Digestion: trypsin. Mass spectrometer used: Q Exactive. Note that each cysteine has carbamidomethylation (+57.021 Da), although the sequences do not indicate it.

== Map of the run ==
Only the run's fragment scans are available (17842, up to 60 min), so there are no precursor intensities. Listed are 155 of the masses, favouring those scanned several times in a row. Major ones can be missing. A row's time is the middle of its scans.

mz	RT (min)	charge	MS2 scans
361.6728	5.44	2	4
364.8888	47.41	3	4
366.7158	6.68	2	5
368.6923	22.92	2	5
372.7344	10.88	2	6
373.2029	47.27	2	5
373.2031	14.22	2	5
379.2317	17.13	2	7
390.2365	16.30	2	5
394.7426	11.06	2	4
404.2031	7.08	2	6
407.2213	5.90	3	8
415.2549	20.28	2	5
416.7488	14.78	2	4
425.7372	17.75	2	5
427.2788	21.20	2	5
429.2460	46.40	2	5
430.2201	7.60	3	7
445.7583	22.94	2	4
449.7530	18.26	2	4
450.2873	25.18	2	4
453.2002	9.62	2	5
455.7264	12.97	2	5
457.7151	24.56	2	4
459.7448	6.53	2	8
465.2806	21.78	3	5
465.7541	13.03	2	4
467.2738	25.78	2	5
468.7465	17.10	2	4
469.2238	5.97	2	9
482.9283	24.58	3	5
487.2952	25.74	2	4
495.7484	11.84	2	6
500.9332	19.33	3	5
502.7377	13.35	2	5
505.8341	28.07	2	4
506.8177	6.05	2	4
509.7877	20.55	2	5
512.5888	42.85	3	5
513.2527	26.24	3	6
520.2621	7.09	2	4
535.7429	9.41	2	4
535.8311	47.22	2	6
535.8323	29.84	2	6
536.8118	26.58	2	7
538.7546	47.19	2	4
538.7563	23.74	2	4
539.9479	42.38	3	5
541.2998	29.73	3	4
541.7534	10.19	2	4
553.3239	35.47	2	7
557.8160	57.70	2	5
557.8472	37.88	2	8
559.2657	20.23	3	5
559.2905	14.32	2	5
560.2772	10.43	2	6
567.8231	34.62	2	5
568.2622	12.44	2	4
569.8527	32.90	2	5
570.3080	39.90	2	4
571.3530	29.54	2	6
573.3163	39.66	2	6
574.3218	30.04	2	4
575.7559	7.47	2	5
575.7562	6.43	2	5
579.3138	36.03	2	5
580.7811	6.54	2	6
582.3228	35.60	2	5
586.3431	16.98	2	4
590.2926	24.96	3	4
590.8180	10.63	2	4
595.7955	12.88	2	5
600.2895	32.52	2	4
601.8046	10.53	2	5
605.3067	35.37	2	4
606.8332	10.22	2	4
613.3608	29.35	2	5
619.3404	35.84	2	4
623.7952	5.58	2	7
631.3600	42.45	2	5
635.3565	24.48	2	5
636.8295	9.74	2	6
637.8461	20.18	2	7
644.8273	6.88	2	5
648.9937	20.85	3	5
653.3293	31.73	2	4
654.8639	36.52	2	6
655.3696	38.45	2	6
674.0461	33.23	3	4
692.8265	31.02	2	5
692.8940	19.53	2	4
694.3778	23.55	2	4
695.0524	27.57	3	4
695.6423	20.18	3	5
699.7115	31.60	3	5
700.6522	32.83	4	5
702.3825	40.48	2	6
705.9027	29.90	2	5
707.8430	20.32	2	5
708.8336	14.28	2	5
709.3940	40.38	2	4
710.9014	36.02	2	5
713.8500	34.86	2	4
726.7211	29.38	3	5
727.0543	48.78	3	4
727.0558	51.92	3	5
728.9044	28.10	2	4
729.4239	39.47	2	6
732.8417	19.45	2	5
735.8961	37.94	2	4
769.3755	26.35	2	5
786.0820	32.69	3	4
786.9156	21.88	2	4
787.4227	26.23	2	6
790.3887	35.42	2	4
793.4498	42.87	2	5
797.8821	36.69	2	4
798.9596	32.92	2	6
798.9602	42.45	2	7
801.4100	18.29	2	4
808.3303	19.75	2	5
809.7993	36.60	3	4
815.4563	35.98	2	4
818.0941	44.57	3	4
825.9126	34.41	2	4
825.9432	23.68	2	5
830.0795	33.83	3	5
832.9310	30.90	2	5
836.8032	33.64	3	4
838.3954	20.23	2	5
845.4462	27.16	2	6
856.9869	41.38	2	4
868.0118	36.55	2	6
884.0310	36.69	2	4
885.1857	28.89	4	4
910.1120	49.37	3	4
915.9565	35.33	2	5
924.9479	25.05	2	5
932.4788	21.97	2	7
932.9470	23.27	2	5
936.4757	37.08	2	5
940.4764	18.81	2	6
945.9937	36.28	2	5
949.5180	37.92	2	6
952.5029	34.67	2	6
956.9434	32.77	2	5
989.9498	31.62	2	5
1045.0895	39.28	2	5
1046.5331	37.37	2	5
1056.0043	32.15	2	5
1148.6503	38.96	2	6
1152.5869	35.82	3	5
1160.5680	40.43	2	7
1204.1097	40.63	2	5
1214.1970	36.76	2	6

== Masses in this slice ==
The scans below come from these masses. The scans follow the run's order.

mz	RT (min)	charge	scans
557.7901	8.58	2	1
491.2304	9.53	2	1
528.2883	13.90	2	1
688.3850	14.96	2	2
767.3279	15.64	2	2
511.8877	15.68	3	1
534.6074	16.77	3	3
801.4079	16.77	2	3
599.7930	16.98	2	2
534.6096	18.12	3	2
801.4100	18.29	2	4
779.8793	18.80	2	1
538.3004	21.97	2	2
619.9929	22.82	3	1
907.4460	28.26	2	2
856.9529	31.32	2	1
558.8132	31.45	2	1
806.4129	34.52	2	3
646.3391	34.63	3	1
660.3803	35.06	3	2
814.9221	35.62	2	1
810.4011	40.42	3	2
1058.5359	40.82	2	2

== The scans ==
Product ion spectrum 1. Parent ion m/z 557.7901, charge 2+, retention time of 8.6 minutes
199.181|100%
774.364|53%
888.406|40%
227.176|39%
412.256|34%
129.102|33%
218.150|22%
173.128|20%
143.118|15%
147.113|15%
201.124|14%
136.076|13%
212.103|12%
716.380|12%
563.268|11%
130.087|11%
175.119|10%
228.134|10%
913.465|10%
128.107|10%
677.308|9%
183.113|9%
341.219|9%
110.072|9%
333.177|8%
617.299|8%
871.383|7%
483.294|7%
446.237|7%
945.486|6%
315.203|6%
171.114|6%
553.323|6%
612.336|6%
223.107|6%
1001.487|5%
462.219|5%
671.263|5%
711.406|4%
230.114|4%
Ranked matches:
1) IINPNTEDAK (high)
Fragment annotation:
y1-H2O 129.102
y1-NH3 130.087
y1 147.113
a2 199.181
y2-NH3 201.124
int. NP 212.103
y2 218.150
b2 227.176
int. IN 228.134
y3 333.177
b3 341.219
y4 462.219
y5 563.268
y6 677.308
y7 774.364
y8-NH3 871.383
y8 888.406
y9 1001.487

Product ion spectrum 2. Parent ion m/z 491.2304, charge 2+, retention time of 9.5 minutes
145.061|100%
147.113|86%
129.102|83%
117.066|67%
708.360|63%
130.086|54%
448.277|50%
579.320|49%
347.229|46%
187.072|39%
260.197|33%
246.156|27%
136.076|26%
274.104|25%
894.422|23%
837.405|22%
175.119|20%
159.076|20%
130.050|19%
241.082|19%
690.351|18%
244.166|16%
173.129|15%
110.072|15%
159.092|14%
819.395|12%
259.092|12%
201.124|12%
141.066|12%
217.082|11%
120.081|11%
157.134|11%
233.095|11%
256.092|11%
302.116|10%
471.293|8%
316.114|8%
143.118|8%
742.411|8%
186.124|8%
Ranked matches:
1) SGEEMTSLK (high)
Fragment annotation:
a2 117.066
y1-H2O 129.102
y1-NH3 130.086
b2 145.061
y1 147.113
int. GE-CO 159.076
int. SL-CO 173.129
int. GE 187.072
int. SL 201.124
int. MT 233.095
int. EE-H2O 241.082
b3-H2O 256.092
int. EE 259.092
y2 260.197
b3 274.104
int. GEE 316.114
y3 347.229
y4 448.277
y5 579.320
y6-H2O 690.351
y6 708.360
y7-H2O 819.395
y7 837.405
y8 894.422

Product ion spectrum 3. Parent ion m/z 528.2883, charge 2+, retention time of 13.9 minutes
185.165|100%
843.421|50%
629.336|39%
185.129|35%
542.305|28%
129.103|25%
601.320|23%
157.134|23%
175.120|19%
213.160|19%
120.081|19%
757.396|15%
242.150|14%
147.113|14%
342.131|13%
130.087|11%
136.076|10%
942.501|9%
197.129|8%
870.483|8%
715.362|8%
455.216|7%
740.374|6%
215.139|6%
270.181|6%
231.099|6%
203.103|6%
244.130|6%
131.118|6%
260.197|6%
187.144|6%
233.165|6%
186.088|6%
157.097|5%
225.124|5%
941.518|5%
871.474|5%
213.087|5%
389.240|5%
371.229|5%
Ranked matches:
1) LVGANPDEIK (high)
Fragment annotation:
y1-H2O 129.103
y1-NH3 130.087
y1 147.113
int. VG 157.097
a2 185.165
int. AN 186.088
int. PD 213.087
b2 213.160
y2 260.197
b3 270.181
int. PDE 342.131
y3-H2O 371.229
y3 389.240
int. PDEI 455.216
y5 601.320
y6 715.362
y8 843.421
Another precursor seems to contribute: IALQSPAGAAR, charge 2, m/z 527.80; its peaks: y1 175.120, b2 185.129, y6 542.305, y7 629.336, y8 757.396, y9 870.483, y10 941.518

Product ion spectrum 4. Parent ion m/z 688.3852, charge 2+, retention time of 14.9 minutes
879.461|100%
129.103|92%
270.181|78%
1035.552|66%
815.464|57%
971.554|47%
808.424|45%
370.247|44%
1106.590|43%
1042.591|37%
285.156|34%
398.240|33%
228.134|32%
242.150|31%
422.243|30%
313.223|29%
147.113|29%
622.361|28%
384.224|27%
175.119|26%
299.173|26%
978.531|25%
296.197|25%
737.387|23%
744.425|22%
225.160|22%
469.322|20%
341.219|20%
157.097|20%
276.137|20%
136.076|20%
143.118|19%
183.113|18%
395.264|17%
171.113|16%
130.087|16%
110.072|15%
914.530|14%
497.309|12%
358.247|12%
Ranked matches:
1) VGIAGVAADTVM[Oxidation]KK (high)
Fragment annotation:
a2 129.103
y1-NH3 130.087
int. GI-CO 143.118
y1 147.113
b2 157.097
int. GI 171.113
int. AGV 228.134
int. GIA 242.150
b3 270.181
int. M[Oxidation]K 276.137
int. GIAG 299.173
a4 313.223
b4 341.219
y3-CH4SO 358.247
a5 370.247
b5 398.240
y3 422.243
b6 497.309
y5 622.361
y6 737.387
y7-CH4SO 744.425
y7 808.424
y8-CH4SO 815.464
y8 879.461
y9-CH4SO 914.530
y10-CH4SO 971.554
y9 978.531
y10 1035.552
y11-CH4SO 1042.591
y11 1106.590

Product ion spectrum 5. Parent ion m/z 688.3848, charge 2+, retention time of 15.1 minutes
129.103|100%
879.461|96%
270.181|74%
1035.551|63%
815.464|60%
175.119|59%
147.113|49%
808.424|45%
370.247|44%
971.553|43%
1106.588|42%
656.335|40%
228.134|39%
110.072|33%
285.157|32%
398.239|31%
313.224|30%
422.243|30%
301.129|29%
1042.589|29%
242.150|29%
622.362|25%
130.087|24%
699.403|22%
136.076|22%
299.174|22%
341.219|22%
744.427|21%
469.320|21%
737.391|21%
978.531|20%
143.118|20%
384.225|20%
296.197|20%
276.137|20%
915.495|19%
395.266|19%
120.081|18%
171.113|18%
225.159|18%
The same precursor as scan 4 and at about the same time. The peaks in common include scan 4's y3, y5, y6, y7, y8, y9, y10 and y11.
Ranked matches:
1) VGIAGVAADTVM[Oxidation]KK (high)
Fragment annotation:
a2 129.103
y1-NH3 130.087
int. GI-CO 143.118
y1 147.113
int. GI 171.113
int. AGV 228.134
int. GIA 242.150
b3 270.181
int. M[Oxidation]K 276.137
int. GIAG 299.174
a4 313.224
b4 341.219
a5 370.247
b5 398.239
y3 422.243
y5 622.362
y6 737.391
y7-CH4SO 744.427
y7 808.424
y8-CH4SO 815.464
y8 879.461
y10-CH4SO 971.553
y9 978.531
y10 1035.551
y11-CH4SO 1042.589
y11 1106.588

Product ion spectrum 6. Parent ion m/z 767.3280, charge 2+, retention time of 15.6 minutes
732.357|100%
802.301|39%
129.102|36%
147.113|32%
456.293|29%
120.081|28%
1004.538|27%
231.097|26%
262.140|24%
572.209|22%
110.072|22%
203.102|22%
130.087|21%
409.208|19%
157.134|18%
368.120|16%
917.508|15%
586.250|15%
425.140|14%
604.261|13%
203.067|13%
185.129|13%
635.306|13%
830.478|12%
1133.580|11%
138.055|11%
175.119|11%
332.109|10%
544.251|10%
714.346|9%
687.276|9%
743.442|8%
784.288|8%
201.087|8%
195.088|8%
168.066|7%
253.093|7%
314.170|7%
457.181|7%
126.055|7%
Ranked matches:
1) TEFGHDDPPEFDK (high)
Fragment annotation:
Imm-H 110.072
Imm-F 120.081
y1-H2O 129.102
y1-NH3 130.087
y1 147.113
int. GH 195.088
a2 203.102
b2 231.097
int. HD 253.093
y2 262.140
int. HDD 368.120
y3 409.208
int. GHDD 425.140
int. FGHD 457.181
int. PPEFD 586.250
y5 635.306
b6 687.276
y6-H2O 714.346
y6 732.357
b7-H2O 784.288
b7 802.301

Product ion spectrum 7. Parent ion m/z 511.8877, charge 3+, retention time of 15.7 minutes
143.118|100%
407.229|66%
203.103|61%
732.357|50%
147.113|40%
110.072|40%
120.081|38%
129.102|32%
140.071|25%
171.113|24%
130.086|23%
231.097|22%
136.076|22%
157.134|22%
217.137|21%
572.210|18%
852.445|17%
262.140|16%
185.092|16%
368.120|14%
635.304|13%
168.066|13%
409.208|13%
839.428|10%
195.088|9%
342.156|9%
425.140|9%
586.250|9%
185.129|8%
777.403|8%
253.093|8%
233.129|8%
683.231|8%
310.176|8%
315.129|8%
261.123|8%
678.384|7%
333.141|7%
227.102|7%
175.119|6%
The same neutral mass as scan 6, at another charge and at about the same time. Shared peaks include scan 6's b2, y1, y2, y3, y5 and y6.
Ranked matches:
1) TEFGHDDPPEFDK (high)
Fragment annotation:
Imm-H 110.072
Imm-F 120.081
y1-H2O 129.102
y1-NH3 130.086
y1 147.113
a2 203.103
b2 231.097
y2 262.140
int. FGH 342.156
int. HDD 368.120
y3 409.208
int. GHDD 425.140
int. PPEFD 586.250
y5 635.304
y6 732.357

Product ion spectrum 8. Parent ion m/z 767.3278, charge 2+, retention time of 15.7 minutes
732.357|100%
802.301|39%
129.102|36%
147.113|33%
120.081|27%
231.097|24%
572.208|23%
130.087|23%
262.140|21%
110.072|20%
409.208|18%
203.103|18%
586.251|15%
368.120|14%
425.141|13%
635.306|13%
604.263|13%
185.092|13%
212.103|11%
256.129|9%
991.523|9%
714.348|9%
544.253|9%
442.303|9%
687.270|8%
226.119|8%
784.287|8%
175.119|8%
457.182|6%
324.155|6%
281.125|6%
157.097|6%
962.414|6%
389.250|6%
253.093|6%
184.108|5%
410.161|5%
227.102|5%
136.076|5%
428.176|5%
The same neutral mass as scan 7, in a different charge state and at about the same time. Shared peaks include scan 7's b2, y1, y2, y3, y5 and y6.
Ranked matches:
1) TEFGHDDPPEFDK (high)
Fragment annotation:
Imm-H 110.072
Imm-F 120.081
y1-H2O 129.102
y1-NH3 130.087
y1 147.113
a2 203.103
int. PE 227.102
b2 231.097
int. HD 253.093
y2 262.140
int. PPE 324.155
int. HDD 368.120
y3 409.208
int. GHDD 425.141
int. FGHD 457.182
int. PPEFD 586.251
y5 635.306
b6 687.270
y6-H2O 714.348
y6 732.357
b7-H2O 784.287
b7 802.301
y8 962.414

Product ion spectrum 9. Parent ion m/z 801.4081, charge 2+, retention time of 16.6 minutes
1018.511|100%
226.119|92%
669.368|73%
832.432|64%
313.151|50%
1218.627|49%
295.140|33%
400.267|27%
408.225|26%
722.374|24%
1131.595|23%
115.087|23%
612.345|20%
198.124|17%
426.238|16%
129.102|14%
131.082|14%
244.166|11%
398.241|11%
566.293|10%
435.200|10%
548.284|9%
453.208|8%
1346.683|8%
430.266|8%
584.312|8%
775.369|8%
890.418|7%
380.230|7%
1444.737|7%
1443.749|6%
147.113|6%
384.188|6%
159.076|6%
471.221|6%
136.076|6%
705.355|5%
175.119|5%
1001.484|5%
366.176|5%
Ranked matches:
1) SAPQSLWYGPDRPK (high)
Fragment annotation:
y1-H2O 129.102
a2 131.082
Imm-Y 136.076
y1 147.113
b2 159.076
int. PQ-CO 198.124
int. PQ 226.119
y2 244.166
int. PQS-H2O 295.140
int. PQS 313.151
b4-H2O 366.176
b4 384.188
y3 400.267
int. PQSL 426.238
b5-H2O 453.208
b5 471.221
y5 612.345
y6 669.368
y12 2+ 722.374
y7 832.432
y8-NH3 1001.484
y8 1018.511
y9 1131.595
y10 1218.627
y11 1346.683
y12 1443.749

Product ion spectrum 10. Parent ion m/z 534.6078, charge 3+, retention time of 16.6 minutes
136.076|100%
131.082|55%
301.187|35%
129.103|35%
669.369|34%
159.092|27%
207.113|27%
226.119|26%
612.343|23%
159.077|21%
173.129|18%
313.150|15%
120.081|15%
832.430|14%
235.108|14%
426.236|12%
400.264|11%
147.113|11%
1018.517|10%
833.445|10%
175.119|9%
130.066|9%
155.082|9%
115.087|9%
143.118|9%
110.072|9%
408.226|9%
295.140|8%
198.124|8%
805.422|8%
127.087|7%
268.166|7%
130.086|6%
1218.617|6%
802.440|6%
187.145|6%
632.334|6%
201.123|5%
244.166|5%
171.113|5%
Same neutral mass as scan 9, at another charge and at about the same time. Recurring here: that scan's y1, y2, y3, y5, y6, y7, y8 and y10.
Ranked matches:
1) SAPQSLWYGPDRPK (high)
Fragment annotation:
int. GP-CO 127.087
y1-H2O 129.103
y1-NH3 130.086
a2 131.082
Imm-Y 136.076
y1 147.113
int. GP 155.082
b2 159.077
Imm-W 159.092
int. SL-CO 173.129
int. PQ-CO 198.124
int. SL 201.123
int. PQ 226.119
y2 244.166
int. PQS-H2O 295.140
int. PQS 313.150
y3 400.264
int. PQSL 426.236
y5 612.343
y6 669.369
y7 832.430
y8 1018.517
y10 1218.617

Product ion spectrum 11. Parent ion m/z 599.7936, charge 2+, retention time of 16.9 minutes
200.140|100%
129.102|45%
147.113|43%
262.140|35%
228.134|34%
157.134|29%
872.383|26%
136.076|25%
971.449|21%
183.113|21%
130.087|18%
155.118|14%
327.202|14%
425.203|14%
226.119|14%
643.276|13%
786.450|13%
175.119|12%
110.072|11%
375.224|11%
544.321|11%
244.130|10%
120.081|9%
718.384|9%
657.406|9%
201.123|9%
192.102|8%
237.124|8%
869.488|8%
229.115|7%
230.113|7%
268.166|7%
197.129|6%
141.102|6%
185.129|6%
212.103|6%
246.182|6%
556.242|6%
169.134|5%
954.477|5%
Ranked matches:
1) NLVTQSMYDK (high)
Fragment annotation:
y1-H2O 129.102
y1-NH3 130.087
Imm-Y 136.076
y1 147.113
int. VT-H2O 183.113
a2 200.140
int. VT 201.123
int. TQ-H2O 212.103
b2 228.134
int. TQ 230.113
y2-H2O 244.130
y2 262.140
b3 327.202
y3 425.203
y4 556.242
y5 643.276
y7 872.383
y8 971.449

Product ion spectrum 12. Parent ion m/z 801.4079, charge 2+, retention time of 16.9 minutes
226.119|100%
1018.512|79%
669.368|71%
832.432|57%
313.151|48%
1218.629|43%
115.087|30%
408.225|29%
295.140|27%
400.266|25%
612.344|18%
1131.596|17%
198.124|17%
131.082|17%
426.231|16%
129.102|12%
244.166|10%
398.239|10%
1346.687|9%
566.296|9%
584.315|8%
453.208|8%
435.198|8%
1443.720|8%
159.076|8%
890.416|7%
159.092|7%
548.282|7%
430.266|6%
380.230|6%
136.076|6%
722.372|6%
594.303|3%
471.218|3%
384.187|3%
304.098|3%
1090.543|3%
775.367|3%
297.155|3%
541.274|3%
The same neutral mass as scan 10, in a different charge state and at about the same time. The peaks in common include that scan's b2, y2, y3, y5, y6, y7, y8 and y10.
Ranked matches:
1) SAPQSLWYGPDRPK (high)
Fragment annotation:
y1-H2O 129.102
a2 131.082
Imm-Y 136.076
b2 159.076
Imm-W 159.092
int. PQ-CO 198.124
int. PQ 226.119
y2 244.166
int. PQS-H2O 295.140
int. APQ 297.155
int. PQS 313.151
b4 384.187
y3 400.266
b5-H2O 453.208
b5 471.218
y9 2+ 566.296
y5 612.344
y6 669.368
y12 2+ 722.372
y7 832.432
y8 1018.512
y9 1131.596
y10 1218.629
y11 1346.687

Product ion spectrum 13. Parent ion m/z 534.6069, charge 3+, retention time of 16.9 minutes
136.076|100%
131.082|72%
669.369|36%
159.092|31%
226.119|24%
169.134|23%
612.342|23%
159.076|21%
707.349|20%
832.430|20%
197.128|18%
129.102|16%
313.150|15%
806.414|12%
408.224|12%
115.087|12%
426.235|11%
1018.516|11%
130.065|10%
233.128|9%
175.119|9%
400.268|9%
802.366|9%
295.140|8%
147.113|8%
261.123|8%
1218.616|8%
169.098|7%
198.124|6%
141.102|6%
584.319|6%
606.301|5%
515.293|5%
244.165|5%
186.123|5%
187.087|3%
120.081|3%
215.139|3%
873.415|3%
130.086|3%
Same neutral mass as scan 12, in a different charge state and at about the same time. Recurring here: that scan's b2, y2, y3, y5, y6, y7, y8 and y10.
Ranked matches:
1) SAPQSLWYGPDRPK (high)
Fragment annotation:
y1-H2O 129.102
y1-NH3 130.086
a2 131.082
Imm-Y 136.076
int. AP-CO 141.102
y1 147.113
b2 159.076
Imm-W 159.092
int. AP 169.098
int. PQ-CO 198.124
int. PQ 226.119
y2 244.165
int. PQS-H2O 295.140
int. PQS 313.150
y3 400.268
int. PQSL 426.235
y4 515.293
y5 612.342
y6 669.369
y7 832.430
y8 1018.516
y10 1218.616

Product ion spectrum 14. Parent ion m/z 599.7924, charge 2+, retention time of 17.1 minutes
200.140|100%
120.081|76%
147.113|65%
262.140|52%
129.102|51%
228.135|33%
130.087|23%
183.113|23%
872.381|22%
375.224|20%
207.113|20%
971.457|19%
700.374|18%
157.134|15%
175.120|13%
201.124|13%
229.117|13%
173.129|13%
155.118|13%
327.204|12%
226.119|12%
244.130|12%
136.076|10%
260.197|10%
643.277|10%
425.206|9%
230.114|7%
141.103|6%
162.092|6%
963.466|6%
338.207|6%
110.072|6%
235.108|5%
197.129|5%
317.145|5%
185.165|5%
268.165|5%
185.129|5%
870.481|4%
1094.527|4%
Same precursor as scan 11 and at about the same time. The peaks in common include scan 11's b2, b3, y1, y2, y3, y5, y7 and y8.
Ranked matches:
1) NLVTQSMYDK (high)
Fragment annotation:
y1-H2O 129.102
y1-NH3 130.087
Imm-Y 136.076
y1 147.113
int. VT-CO 173.129
int. VT-H2O 183.113
a2 200.140
int. VT 201.124
b2 228.135
int. TQ 230.114
y2-H2O 244.130
y2 262.140
int. TQS 317.145
b3 327.204
y3 425.206
y5 643.277
y7 872.381
y8 971.457

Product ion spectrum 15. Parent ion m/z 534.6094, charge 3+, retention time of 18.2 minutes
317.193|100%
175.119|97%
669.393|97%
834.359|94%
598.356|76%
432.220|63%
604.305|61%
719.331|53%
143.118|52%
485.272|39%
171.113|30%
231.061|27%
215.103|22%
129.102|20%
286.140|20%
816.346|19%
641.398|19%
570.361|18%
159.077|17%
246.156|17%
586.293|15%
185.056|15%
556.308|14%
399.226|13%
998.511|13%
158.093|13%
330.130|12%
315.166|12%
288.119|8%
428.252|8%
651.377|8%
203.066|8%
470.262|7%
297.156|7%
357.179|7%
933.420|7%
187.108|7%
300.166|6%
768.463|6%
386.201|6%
Ranked matches:
1) KADIGIAVDDATDAAR (high)
Fragment annotation:
int. IG-CO 143.118
y1-NH3 158.093
int. IG 171.113
y1 175.119
int. VD-CO 187.108
int. DD-CO 203.066
int. VD 215.103
int. DD 231.061
y2 246.156
int. DIG 286.140
int. DAT 288.119
b3-H2O 297.156
y3-NH3 300.166
b3 315.166
y3 317.193
int. VDD 330.130
int. ADIG 357.179
int. DIGI 399.226
b4 428.252
y4 432.220
b5 485.272
a6 570.361
y6-H2O 586.293
b6 598.356
y6 604.305
a7 641.398
b7-H2O 651.377
b7 669.393
y7 719.331
b8 768.463
y8-H2O 816.346
y8 834.359
y9 933.420
b10 998.511

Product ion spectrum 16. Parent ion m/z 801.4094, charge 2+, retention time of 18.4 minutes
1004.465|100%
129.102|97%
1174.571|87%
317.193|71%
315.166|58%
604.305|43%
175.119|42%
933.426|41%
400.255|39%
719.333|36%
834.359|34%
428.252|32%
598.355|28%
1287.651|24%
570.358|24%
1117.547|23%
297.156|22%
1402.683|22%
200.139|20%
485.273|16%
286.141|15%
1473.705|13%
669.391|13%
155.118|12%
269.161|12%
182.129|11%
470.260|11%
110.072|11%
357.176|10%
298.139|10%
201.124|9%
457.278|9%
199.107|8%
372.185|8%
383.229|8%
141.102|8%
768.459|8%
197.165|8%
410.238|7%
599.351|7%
The same neutral mass as scan 15, in a different charge state and at about the same time. The peaks in common include scan 15's b7, b8, y1, y3, y6, y7, y8 and y9.
Ranked matches:
1) KADIGIAVDDATDAAR (high)
Fragment annotation:
y1 175.119
b2-H2O 182.129
b2 200.139
int. DIG 286.141
b3-H2O 297.156
b3-NH3 298.139
b3 315.166
y3 317.193
int. ADIG 357.176
a4 400.255
b4-H2O 410.238
b4 428.252
a5 457.278
b5 485.273
a6 570.358
b6 598.355
y6 604.305
b7 669.391
y7 719.333
b8 768.459
y8 834.359
y9 933.426
y10 1004.465
y11 1117.547
y12 1174.571
y13 1287.651
y14 1402.683
y15 1473.705

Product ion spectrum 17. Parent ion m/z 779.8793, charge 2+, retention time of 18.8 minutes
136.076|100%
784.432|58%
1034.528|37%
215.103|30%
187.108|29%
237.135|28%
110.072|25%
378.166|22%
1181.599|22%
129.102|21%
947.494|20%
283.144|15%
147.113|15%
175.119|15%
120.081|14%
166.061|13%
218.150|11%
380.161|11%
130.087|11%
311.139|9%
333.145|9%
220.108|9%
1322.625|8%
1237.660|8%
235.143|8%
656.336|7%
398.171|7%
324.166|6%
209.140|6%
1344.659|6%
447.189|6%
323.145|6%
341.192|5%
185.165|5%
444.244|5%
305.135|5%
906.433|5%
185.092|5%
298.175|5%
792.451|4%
Ranked matches:
1) DVYFSYPSRPEAK (high)
Fragment annotation:
Imm-F 120.081
y1-H2O 129.102
y1-NH3 130.087
Imm-Y 136.076
y1 147.113
int. PS 185.092
a2 187.108
b2 215.103
y2 218.150
int. YF-CO 283.144
int. YF 311.139
int. PSR 341.192
b3 378.166
int. YFS-H2O 380.161
int. YFS 398.171
y4 444.244
y7 784.432
y8 947.494
y9 1034.528
y10 1181.599
y11 1344.659

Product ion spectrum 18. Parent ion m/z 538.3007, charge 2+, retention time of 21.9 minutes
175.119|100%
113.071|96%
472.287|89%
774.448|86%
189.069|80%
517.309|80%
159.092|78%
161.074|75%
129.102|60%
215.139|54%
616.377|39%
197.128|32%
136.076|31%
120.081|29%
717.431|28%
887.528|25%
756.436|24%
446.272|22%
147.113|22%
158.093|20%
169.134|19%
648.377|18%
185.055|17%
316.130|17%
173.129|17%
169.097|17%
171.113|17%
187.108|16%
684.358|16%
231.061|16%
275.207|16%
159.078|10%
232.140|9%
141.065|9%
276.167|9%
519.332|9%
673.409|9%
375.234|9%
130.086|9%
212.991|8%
Ranked matches:
1) GMLGTVATIGR (high)
Fragment annotation:
int. GT-H2O 141.065
y1-NH3 158.093
int. GT 159.078
a2 161.074
int. LG 171.113
y1 175.119
b2 189.069
int. TI-H2O 197.128
int. TI 215.139
y2 232.140
y4 446.272
y5 517.309
y6 616.377
y7 717.431
y8-H2O 756.436
y8 774.448
y9 887.528

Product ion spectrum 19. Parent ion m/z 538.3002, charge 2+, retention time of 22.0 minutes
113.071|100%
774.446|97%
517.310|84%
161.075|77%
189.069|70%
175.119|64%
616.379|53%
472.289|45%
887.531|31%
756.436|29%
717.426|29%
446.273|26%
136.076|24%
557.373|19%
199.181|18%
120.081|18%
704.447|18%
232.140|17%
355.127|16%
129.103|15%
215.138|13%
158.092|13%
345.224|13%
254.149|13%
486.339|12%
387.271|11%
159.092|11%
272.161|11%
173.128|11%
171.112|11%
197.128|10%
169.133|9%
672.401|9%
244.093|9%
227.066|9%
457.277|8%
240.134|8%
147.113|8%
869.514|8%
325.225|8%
The same precursor as scan 18 and at about the same time. The peaks in common include that scan's y1, y2, y4, y5, y6, y7, y8 and y9.
Ranked matches:
1) GMLGTVATIGR (high)
Fragment annotation:
y1-NH3 158.092
a2 161.075
int. LG 171.112
y1 175.119
b2 189.069
int. TI-H2O 197.128
int. TI 215.138
y2 232.140
int. LGT-H2O 254.149
int. LGT 272.161
y3 345.224
y4 446.273
y5 517.310
y6 616.379
y7 717.426
y8-H2O 756.436
y8 774.446
y9-H2O 869.514
y9 887.531

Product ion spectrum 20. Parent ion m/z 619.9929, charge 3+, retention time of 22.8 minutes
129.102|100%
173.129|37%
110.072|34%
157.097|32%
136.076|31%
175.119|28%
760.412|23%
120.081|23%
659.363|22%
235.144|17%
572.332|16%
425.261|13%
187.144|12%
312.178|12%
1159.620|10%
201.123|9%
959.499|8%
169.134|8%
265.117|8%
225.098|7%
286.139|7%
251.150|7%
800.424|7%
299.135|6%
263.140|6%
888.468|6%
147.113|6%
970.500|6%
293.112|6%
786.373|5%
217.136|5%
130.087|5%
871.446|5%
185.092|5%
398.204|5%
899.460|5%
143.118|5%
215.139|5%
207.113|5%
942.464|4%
Ranked matches:
1) GVEYLHSLAQTSFIHR (high)
Fragment annotation:
Imm-H 110.072
Imm-F 120.081
a2 129.102
Imm-Y 136.076
b2 157.097
int. SL-CO 173.129
y1 175.119
int. SL 201.123
int. HS 225.098
int. LH 251.150
int. EY-CO 265.117
b3 286.139
int. EY 293.112
y2 312.178
y3 425.261
y4 572.332
y5 659.363
y6 760.412
b7 786.373
y7-NH3 871.446
y7 888.468
b8 899.460
y8 959.499
b9 970.500
y10 1159.620

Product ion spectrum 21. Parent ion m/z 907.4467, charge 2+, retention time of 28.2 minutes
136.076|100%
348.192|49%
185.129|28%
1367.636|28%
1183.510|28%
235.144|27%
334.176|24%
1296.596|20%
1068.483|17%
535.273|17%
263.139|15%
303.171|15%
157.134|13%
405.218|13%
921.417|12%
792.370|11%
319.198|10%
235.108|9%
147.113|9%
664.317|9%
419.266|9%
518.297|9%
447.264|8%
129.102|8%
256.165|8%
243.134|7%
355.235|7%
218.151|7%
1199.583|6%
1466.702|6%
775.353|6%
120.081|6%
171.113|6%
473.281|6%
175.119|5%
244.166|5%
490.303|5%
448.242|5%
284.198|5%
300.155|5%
Ranked matches:
1) LAYVALDYEQEAETAK (high)
Fragment annotation:
y1-H2O 129.102
Imm-Y 136.076
y1 147.113
a2 157.134
int. VA 171.113
b2 185.129
y2 218.151
int. AY 235.108
int. YV-CO 235.144
int. YV 263.139
int. VAL 284.198
int. ALD 300.155
y3 319.198
int. AYV 334.176
b3 348.192
a4 419.266
b4 447.264
y4 448.242
a5 490.303
b5 518.297
y9 1068.483
y10 1183.510
y11 1296.596
y12 1367.636
y13 1466.702

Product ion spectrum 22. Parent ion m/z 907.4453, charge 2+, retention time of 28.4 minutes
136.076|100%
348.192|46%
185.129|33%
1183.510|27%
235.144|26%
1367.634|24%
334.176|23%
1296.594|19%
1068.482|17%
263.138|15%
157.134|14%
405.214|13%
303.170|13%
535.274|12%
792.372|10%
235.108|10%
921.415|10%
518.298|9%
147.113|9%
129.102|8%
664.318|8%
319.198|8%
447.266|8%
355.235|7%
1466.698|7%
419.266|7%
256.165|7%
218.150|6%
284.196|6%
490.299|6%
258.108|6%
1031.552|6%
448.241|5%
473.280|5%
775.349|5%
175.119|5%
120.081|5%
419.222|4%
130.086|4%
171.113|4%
The same precursor as scan 21 and at about the same time. The peaks in common include scan 21's y2, y3, y4, y9, y10, y11, y12 and y13.
Ranked matches:
1) LAYVALDYEQEAETAK (high)
Fragment annotation:
y1-H2O 129.102
y1-NH3 130.086
Imm-Y 136.076
y1 147.113
a2 157.134
int. VA 171.113
b2 185.129
y2 218.150
int. AY 235.108
int. YV-CO 235.144
int. EQ 258.108
int. YV 263.138
int. VAL 284.196
y3 319.198
int. AYV 334.176
b3 348.192
int. AYVA 405.214
y4 448.241
a5 490.299
b5 518.298
y9 1068.482
y10 1183.510
y11 1296.594
y12 1367.634
y13 1466.698

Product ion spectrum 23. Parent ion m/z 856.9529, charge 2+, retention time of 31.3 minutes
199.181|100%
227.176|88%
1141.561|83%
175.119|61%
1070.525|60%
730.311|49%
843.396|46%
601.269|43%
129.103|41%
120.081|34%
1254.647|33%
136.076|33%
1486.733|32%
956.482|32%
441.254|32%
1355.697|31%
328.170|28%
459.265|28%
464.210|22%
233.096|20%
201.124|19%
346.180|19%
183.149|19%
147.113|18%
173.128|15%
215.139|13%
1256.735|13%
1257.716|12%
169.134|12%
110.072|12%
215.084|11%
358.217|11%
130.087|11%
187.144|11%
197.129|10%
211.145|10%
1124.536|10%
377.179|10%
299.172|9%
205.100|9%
Ranked matches: unidentified

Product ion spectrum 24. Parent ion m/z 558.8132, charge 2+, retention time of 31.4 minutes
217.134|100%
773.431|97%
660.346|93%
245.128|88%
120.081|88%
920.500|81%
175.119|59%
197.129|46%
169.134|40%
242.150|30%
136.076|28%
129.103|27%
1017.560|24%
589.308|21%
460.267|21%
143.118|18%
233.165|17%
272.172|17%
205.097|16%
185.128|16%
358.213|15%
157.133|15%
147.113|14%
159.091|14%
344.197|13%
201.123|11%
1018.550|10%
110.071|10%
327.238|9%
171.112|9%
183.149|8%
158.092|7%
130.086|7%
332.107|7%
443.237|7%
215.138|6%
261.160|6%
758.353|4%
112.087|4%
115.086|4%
Ranked matches:
1) VPFLAEWVR (high)
Fragment annotation:
Imm-R-NH3 112.087
Imm-F 120.081
int. LA-CO 157.133
y1-NH3 158.092
Imm-W 159.091
a2 169.134
y1 175.119
int. LA 185.128
b2 197.129
int. PF-CO 217.134
int. FL-CO 233.165
int. PF 245.128
int. FL 261.160
b3 344.197
int. PFL 358.213
y3-NH3 443.237
y3 460.267
y4 589.308
y5 660.346
y6 773.431
y7 920.500
y8 1017.560

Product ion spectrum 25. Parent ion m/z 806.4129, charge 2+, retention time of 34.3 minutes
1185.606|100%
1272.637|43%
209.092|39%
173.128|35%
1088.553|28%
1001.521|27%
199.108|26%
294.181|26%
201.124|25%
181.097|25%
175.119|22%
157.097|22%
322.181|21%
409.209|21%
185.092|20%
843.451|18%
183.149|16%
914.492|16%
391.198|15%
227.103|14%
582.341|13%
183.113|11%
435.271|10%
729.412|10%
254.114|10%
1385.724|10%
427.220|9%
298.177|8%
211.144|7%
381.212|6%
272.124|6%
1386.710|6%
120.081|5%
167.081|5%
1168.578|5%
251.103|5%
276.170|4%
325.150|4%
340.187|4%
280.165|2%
Ranked matches:
1) EPISPSSANFFLFR (high)
Fragment annotation:
Imm-F 120.081
int. SP-CO 157.097
int. SP-H2O 167.081
int. IS-CO 173.128
y1 175.119
int. IS-H2O 183.113
int. PI-CO 183.149
int. SP 185.092
a2 199.108
int. IS 201.124
b2-H2O 209.092
int. PI 211.144
b2 227.103
int. SPS-H2O 254.114
int. SPS 272.124
int. PIS-H2O 280.165
int. PIS 298.177
b3 340.187
b4-H2O 409.209
b4 427.220
y3 435.271
y4 582.341
y5 729.412
y6 843.451
y7 914.492
y8 1001.521
y9 1088.553
y10-NH3 1168.578
y10 1185.606
y11 1272.637
y12 1385.724

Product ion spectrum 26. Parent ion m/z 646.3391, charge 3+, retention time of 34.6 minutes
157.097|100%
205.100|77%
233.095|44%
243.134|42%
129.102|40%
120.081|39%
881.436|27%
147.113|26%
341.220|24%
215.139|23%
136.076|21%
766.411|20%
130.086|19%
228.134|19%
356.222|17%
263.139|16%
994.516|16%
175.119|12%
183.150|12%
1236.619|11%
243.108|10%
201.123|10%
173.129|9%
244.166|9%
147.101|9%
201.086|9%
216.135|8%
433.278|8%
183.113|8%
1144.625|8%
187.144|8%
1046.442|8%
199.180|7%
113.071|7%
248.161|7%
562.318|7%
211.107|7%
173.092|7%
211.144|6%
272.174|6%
Ranked matches:
1) TMLELLNQLDGFEASKK (high)
Fragment annotation:
Imm-F 120.081
y1-H2O 129.102
y1-NH3 130.086
y1 147.113
a2 205.100
b2 233.095
int. LLN 341.220
y4 433.278
y5 562.318
y7 766.411
y8 881.436
y9 994.516
y11 1236.619

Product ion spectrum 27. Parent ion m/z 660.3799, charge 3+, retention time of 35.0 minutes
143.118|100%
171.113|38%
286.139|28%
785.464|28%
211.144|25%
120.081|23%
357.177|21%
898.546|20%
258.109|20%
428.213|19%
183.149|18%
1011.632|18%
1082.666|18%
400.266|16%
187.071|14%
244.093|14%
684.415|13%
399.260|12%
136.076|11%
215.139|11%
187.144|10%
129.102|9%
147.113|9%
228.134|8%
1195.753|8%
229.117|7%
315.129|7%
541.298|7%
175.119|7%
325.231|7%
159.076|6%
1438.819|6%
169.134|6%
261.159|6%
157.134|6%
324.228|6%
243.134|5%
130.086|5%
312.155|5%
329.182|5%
Ranked matches:
1) GLDAAINELALITGQRPVK (high)
Fragment annotation:
y1-H2O 129.102
y1-NH3 130.086
a2 143.118
y1 147.113
int. TG 159.076
b2 171.113
int. DA 187.071
int. IT-CO 187.144
int. IT 215.139
int. IN 228.134
int. LD 229.117
int. EL 243.134
int. NE 244.093
int. DAA 258.109
b3 286.139
a4 329.182
b4 357.177
int. ALIT 399.260
b5 428.213
b6 541.298
y6 684.415
y7 785.464
y8 898.546
y9 1011.632
y10 1082.666
y11 1195.753

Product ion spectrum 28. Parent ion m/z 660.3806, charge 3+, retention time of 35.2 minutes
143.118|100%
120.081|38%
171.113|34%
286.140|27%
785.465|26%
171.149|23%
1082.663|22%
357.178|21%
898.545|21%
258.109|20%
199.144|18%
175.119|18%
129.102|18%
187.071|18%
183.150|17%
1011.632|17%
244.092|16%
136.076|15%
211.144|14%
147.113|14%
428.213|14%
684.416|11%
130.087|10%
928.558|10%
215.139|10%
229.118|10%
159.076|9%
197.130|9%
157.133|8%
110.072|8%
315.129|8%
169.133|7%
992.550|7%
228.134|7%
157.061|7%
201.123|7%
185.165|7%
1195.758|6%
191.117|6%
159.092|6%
The same precursor as scan 27 and at about the same time. The peaks in common include that scan's b5, y1, y6, y7, y8, y9, y10 and y11.
Ranked matches:
1) GLDAAINELALITGQRPVK (high)
Fragment annotation:
y1-H2O 129.102
y1-NH3 130.087
a2 143.118
y1 147.113
int. TG 159.076
int. PV-CO 169.133
b2 171.113
int. DA 187.071
int. PV 197.130
int. LD-CO 201.123
int. IT 215.139
int. IN 228.134
int. LD 229.118
int. NE 244.092
int. DAA 258.109
b3 286.140
b4 357.178
b5 428.213
y6 684.416
y7 785.465
y8 898.545
y9 1011.632
y10 1082.663
y11 1195.758

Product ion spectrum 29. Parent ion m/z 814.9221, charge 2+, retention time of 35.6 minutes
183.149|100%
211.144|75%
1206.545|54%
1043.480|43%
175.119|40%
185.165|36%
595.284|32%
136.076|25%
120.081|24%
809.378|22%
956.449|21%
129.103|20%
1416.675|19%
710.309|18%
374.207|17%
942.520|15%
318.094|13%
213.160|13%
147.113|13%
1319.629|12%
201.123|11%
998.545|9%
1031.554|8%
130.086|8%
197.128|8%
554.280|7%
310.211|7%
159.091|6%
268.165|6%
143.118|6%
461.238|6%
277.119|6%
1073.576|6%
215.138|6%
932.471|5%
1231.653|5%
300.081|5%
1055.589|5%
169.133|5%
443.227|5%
Ranked matches:
1) VIPLYSFVDYAADR (high)
Fragment annotation:
Imm-F 120.081
Imm-Y 136.076
y1 175.119
int. IP-CO 183.149
a2 185.165
int. IP 211.144
b2 213.160
b3 310.211
int. PLY 374.207
int. PLYS 461.238
y5 595.284
y6 710.309
y7 809.378
y8 956.449
y9 1043.480
y10 1206.545
y11 1319.629
y12 1416.675

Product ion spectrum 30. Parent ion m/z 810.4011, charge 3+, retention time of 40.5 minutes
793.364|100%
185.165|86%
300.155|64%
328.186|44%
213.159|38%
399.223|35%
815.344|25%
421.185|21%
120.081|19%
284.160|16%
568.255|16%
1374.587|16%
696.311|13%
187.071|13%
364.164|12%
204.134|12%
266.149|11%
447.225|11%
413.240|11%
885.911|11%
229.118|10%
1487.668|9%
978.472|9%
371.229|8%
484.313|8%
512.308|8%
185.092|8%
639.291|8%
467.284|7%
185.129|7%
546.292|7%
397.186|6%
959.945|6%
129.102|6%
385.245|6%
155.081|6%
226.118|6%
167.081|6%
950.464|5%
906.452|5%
Ranked matches: unidentified

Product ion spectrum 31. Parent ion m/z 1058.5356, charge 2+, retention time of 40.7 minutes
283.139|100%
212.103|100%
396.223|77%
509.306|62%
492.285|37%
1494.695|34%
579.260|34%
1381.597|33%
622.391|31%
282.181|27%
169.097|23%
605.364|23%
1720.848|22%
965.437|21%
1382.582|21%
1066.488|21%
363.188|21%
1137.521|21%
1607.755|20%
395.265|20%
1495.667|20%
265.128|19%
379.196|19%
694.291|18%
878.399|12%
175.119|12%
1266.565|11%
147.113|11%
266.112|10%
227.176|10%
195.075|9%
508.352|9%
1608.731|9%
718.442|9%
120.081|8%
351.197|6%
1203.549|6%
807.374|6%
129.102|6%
Ranked matches:
1) NPAILLLDEATSALDSESEK (high)
Fragment annotation:
y1-H2O 129.102
y1 147.113
int. PA 169.097
b2-NH3 195.075
b2 212.103
int. IL 227.176
b3-H2O 265.128
b3-NH3 266.112
int. PAI 282.181
b3 283.139
y3 363.188
b4-NH3 379.196
int. PAIL 395.265
b4 396.223
b5-NH3 492.285
b5 509.306
y5 579.260
b6-NH3 605.364
b6 622.391
y6 694.291
b7-NH3 718.442
y7 807.374
y8 878.399
y9 965.437
y10 1066.488
y11 1137.521
y12 1266.565
y13 1381.597
y14 1494.695
y15 1607.755
y16 1720.848

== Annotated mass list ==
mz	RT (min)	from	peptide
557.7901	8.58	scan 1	IINPNTEDAK
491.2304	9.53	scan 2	SGEEMTSLK
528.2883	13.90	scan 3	LVGANPDEIK
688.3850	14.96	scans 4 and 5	VGIAGVAADTVM[Oxidation]KK
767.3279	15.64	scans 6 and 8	TEFGHDDPPEFDK
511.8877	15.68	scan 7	TEFGHDDPPEFDK
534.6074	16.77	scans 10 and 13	SAPQSLWYGPDRPK
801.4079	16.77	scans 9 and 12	SAPQSLWYGPDRPK
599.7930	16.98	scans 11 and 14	NLVTQSMYDK
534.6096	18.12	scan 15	KADIGIAVDDATDAAR
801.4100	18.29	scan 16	KADIGIAVDDATDAAR
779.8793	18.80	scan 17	DVYFSYPSRPEAK
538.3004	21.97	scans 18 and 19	GMLGTVATIGR
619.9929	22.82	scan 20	GVEYLHSLAQTSFIHR
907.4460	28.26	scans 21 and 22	LAYVALDYEQEAETAK
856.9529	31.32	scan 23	unlabelled
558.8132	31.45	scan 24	VPFLAEWVR
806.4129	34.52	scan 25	EPISPSSANFFLFR
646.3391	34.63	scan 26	TMLELLNQLDGFEASKK
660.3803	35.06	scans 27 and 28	GLDAAINELALITGQRPVK
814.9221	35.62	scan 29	VIPLYSFVDYAADR
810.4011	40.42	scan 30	unlabelled
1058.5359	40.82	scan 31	NPAILLLDEATSALDSESEK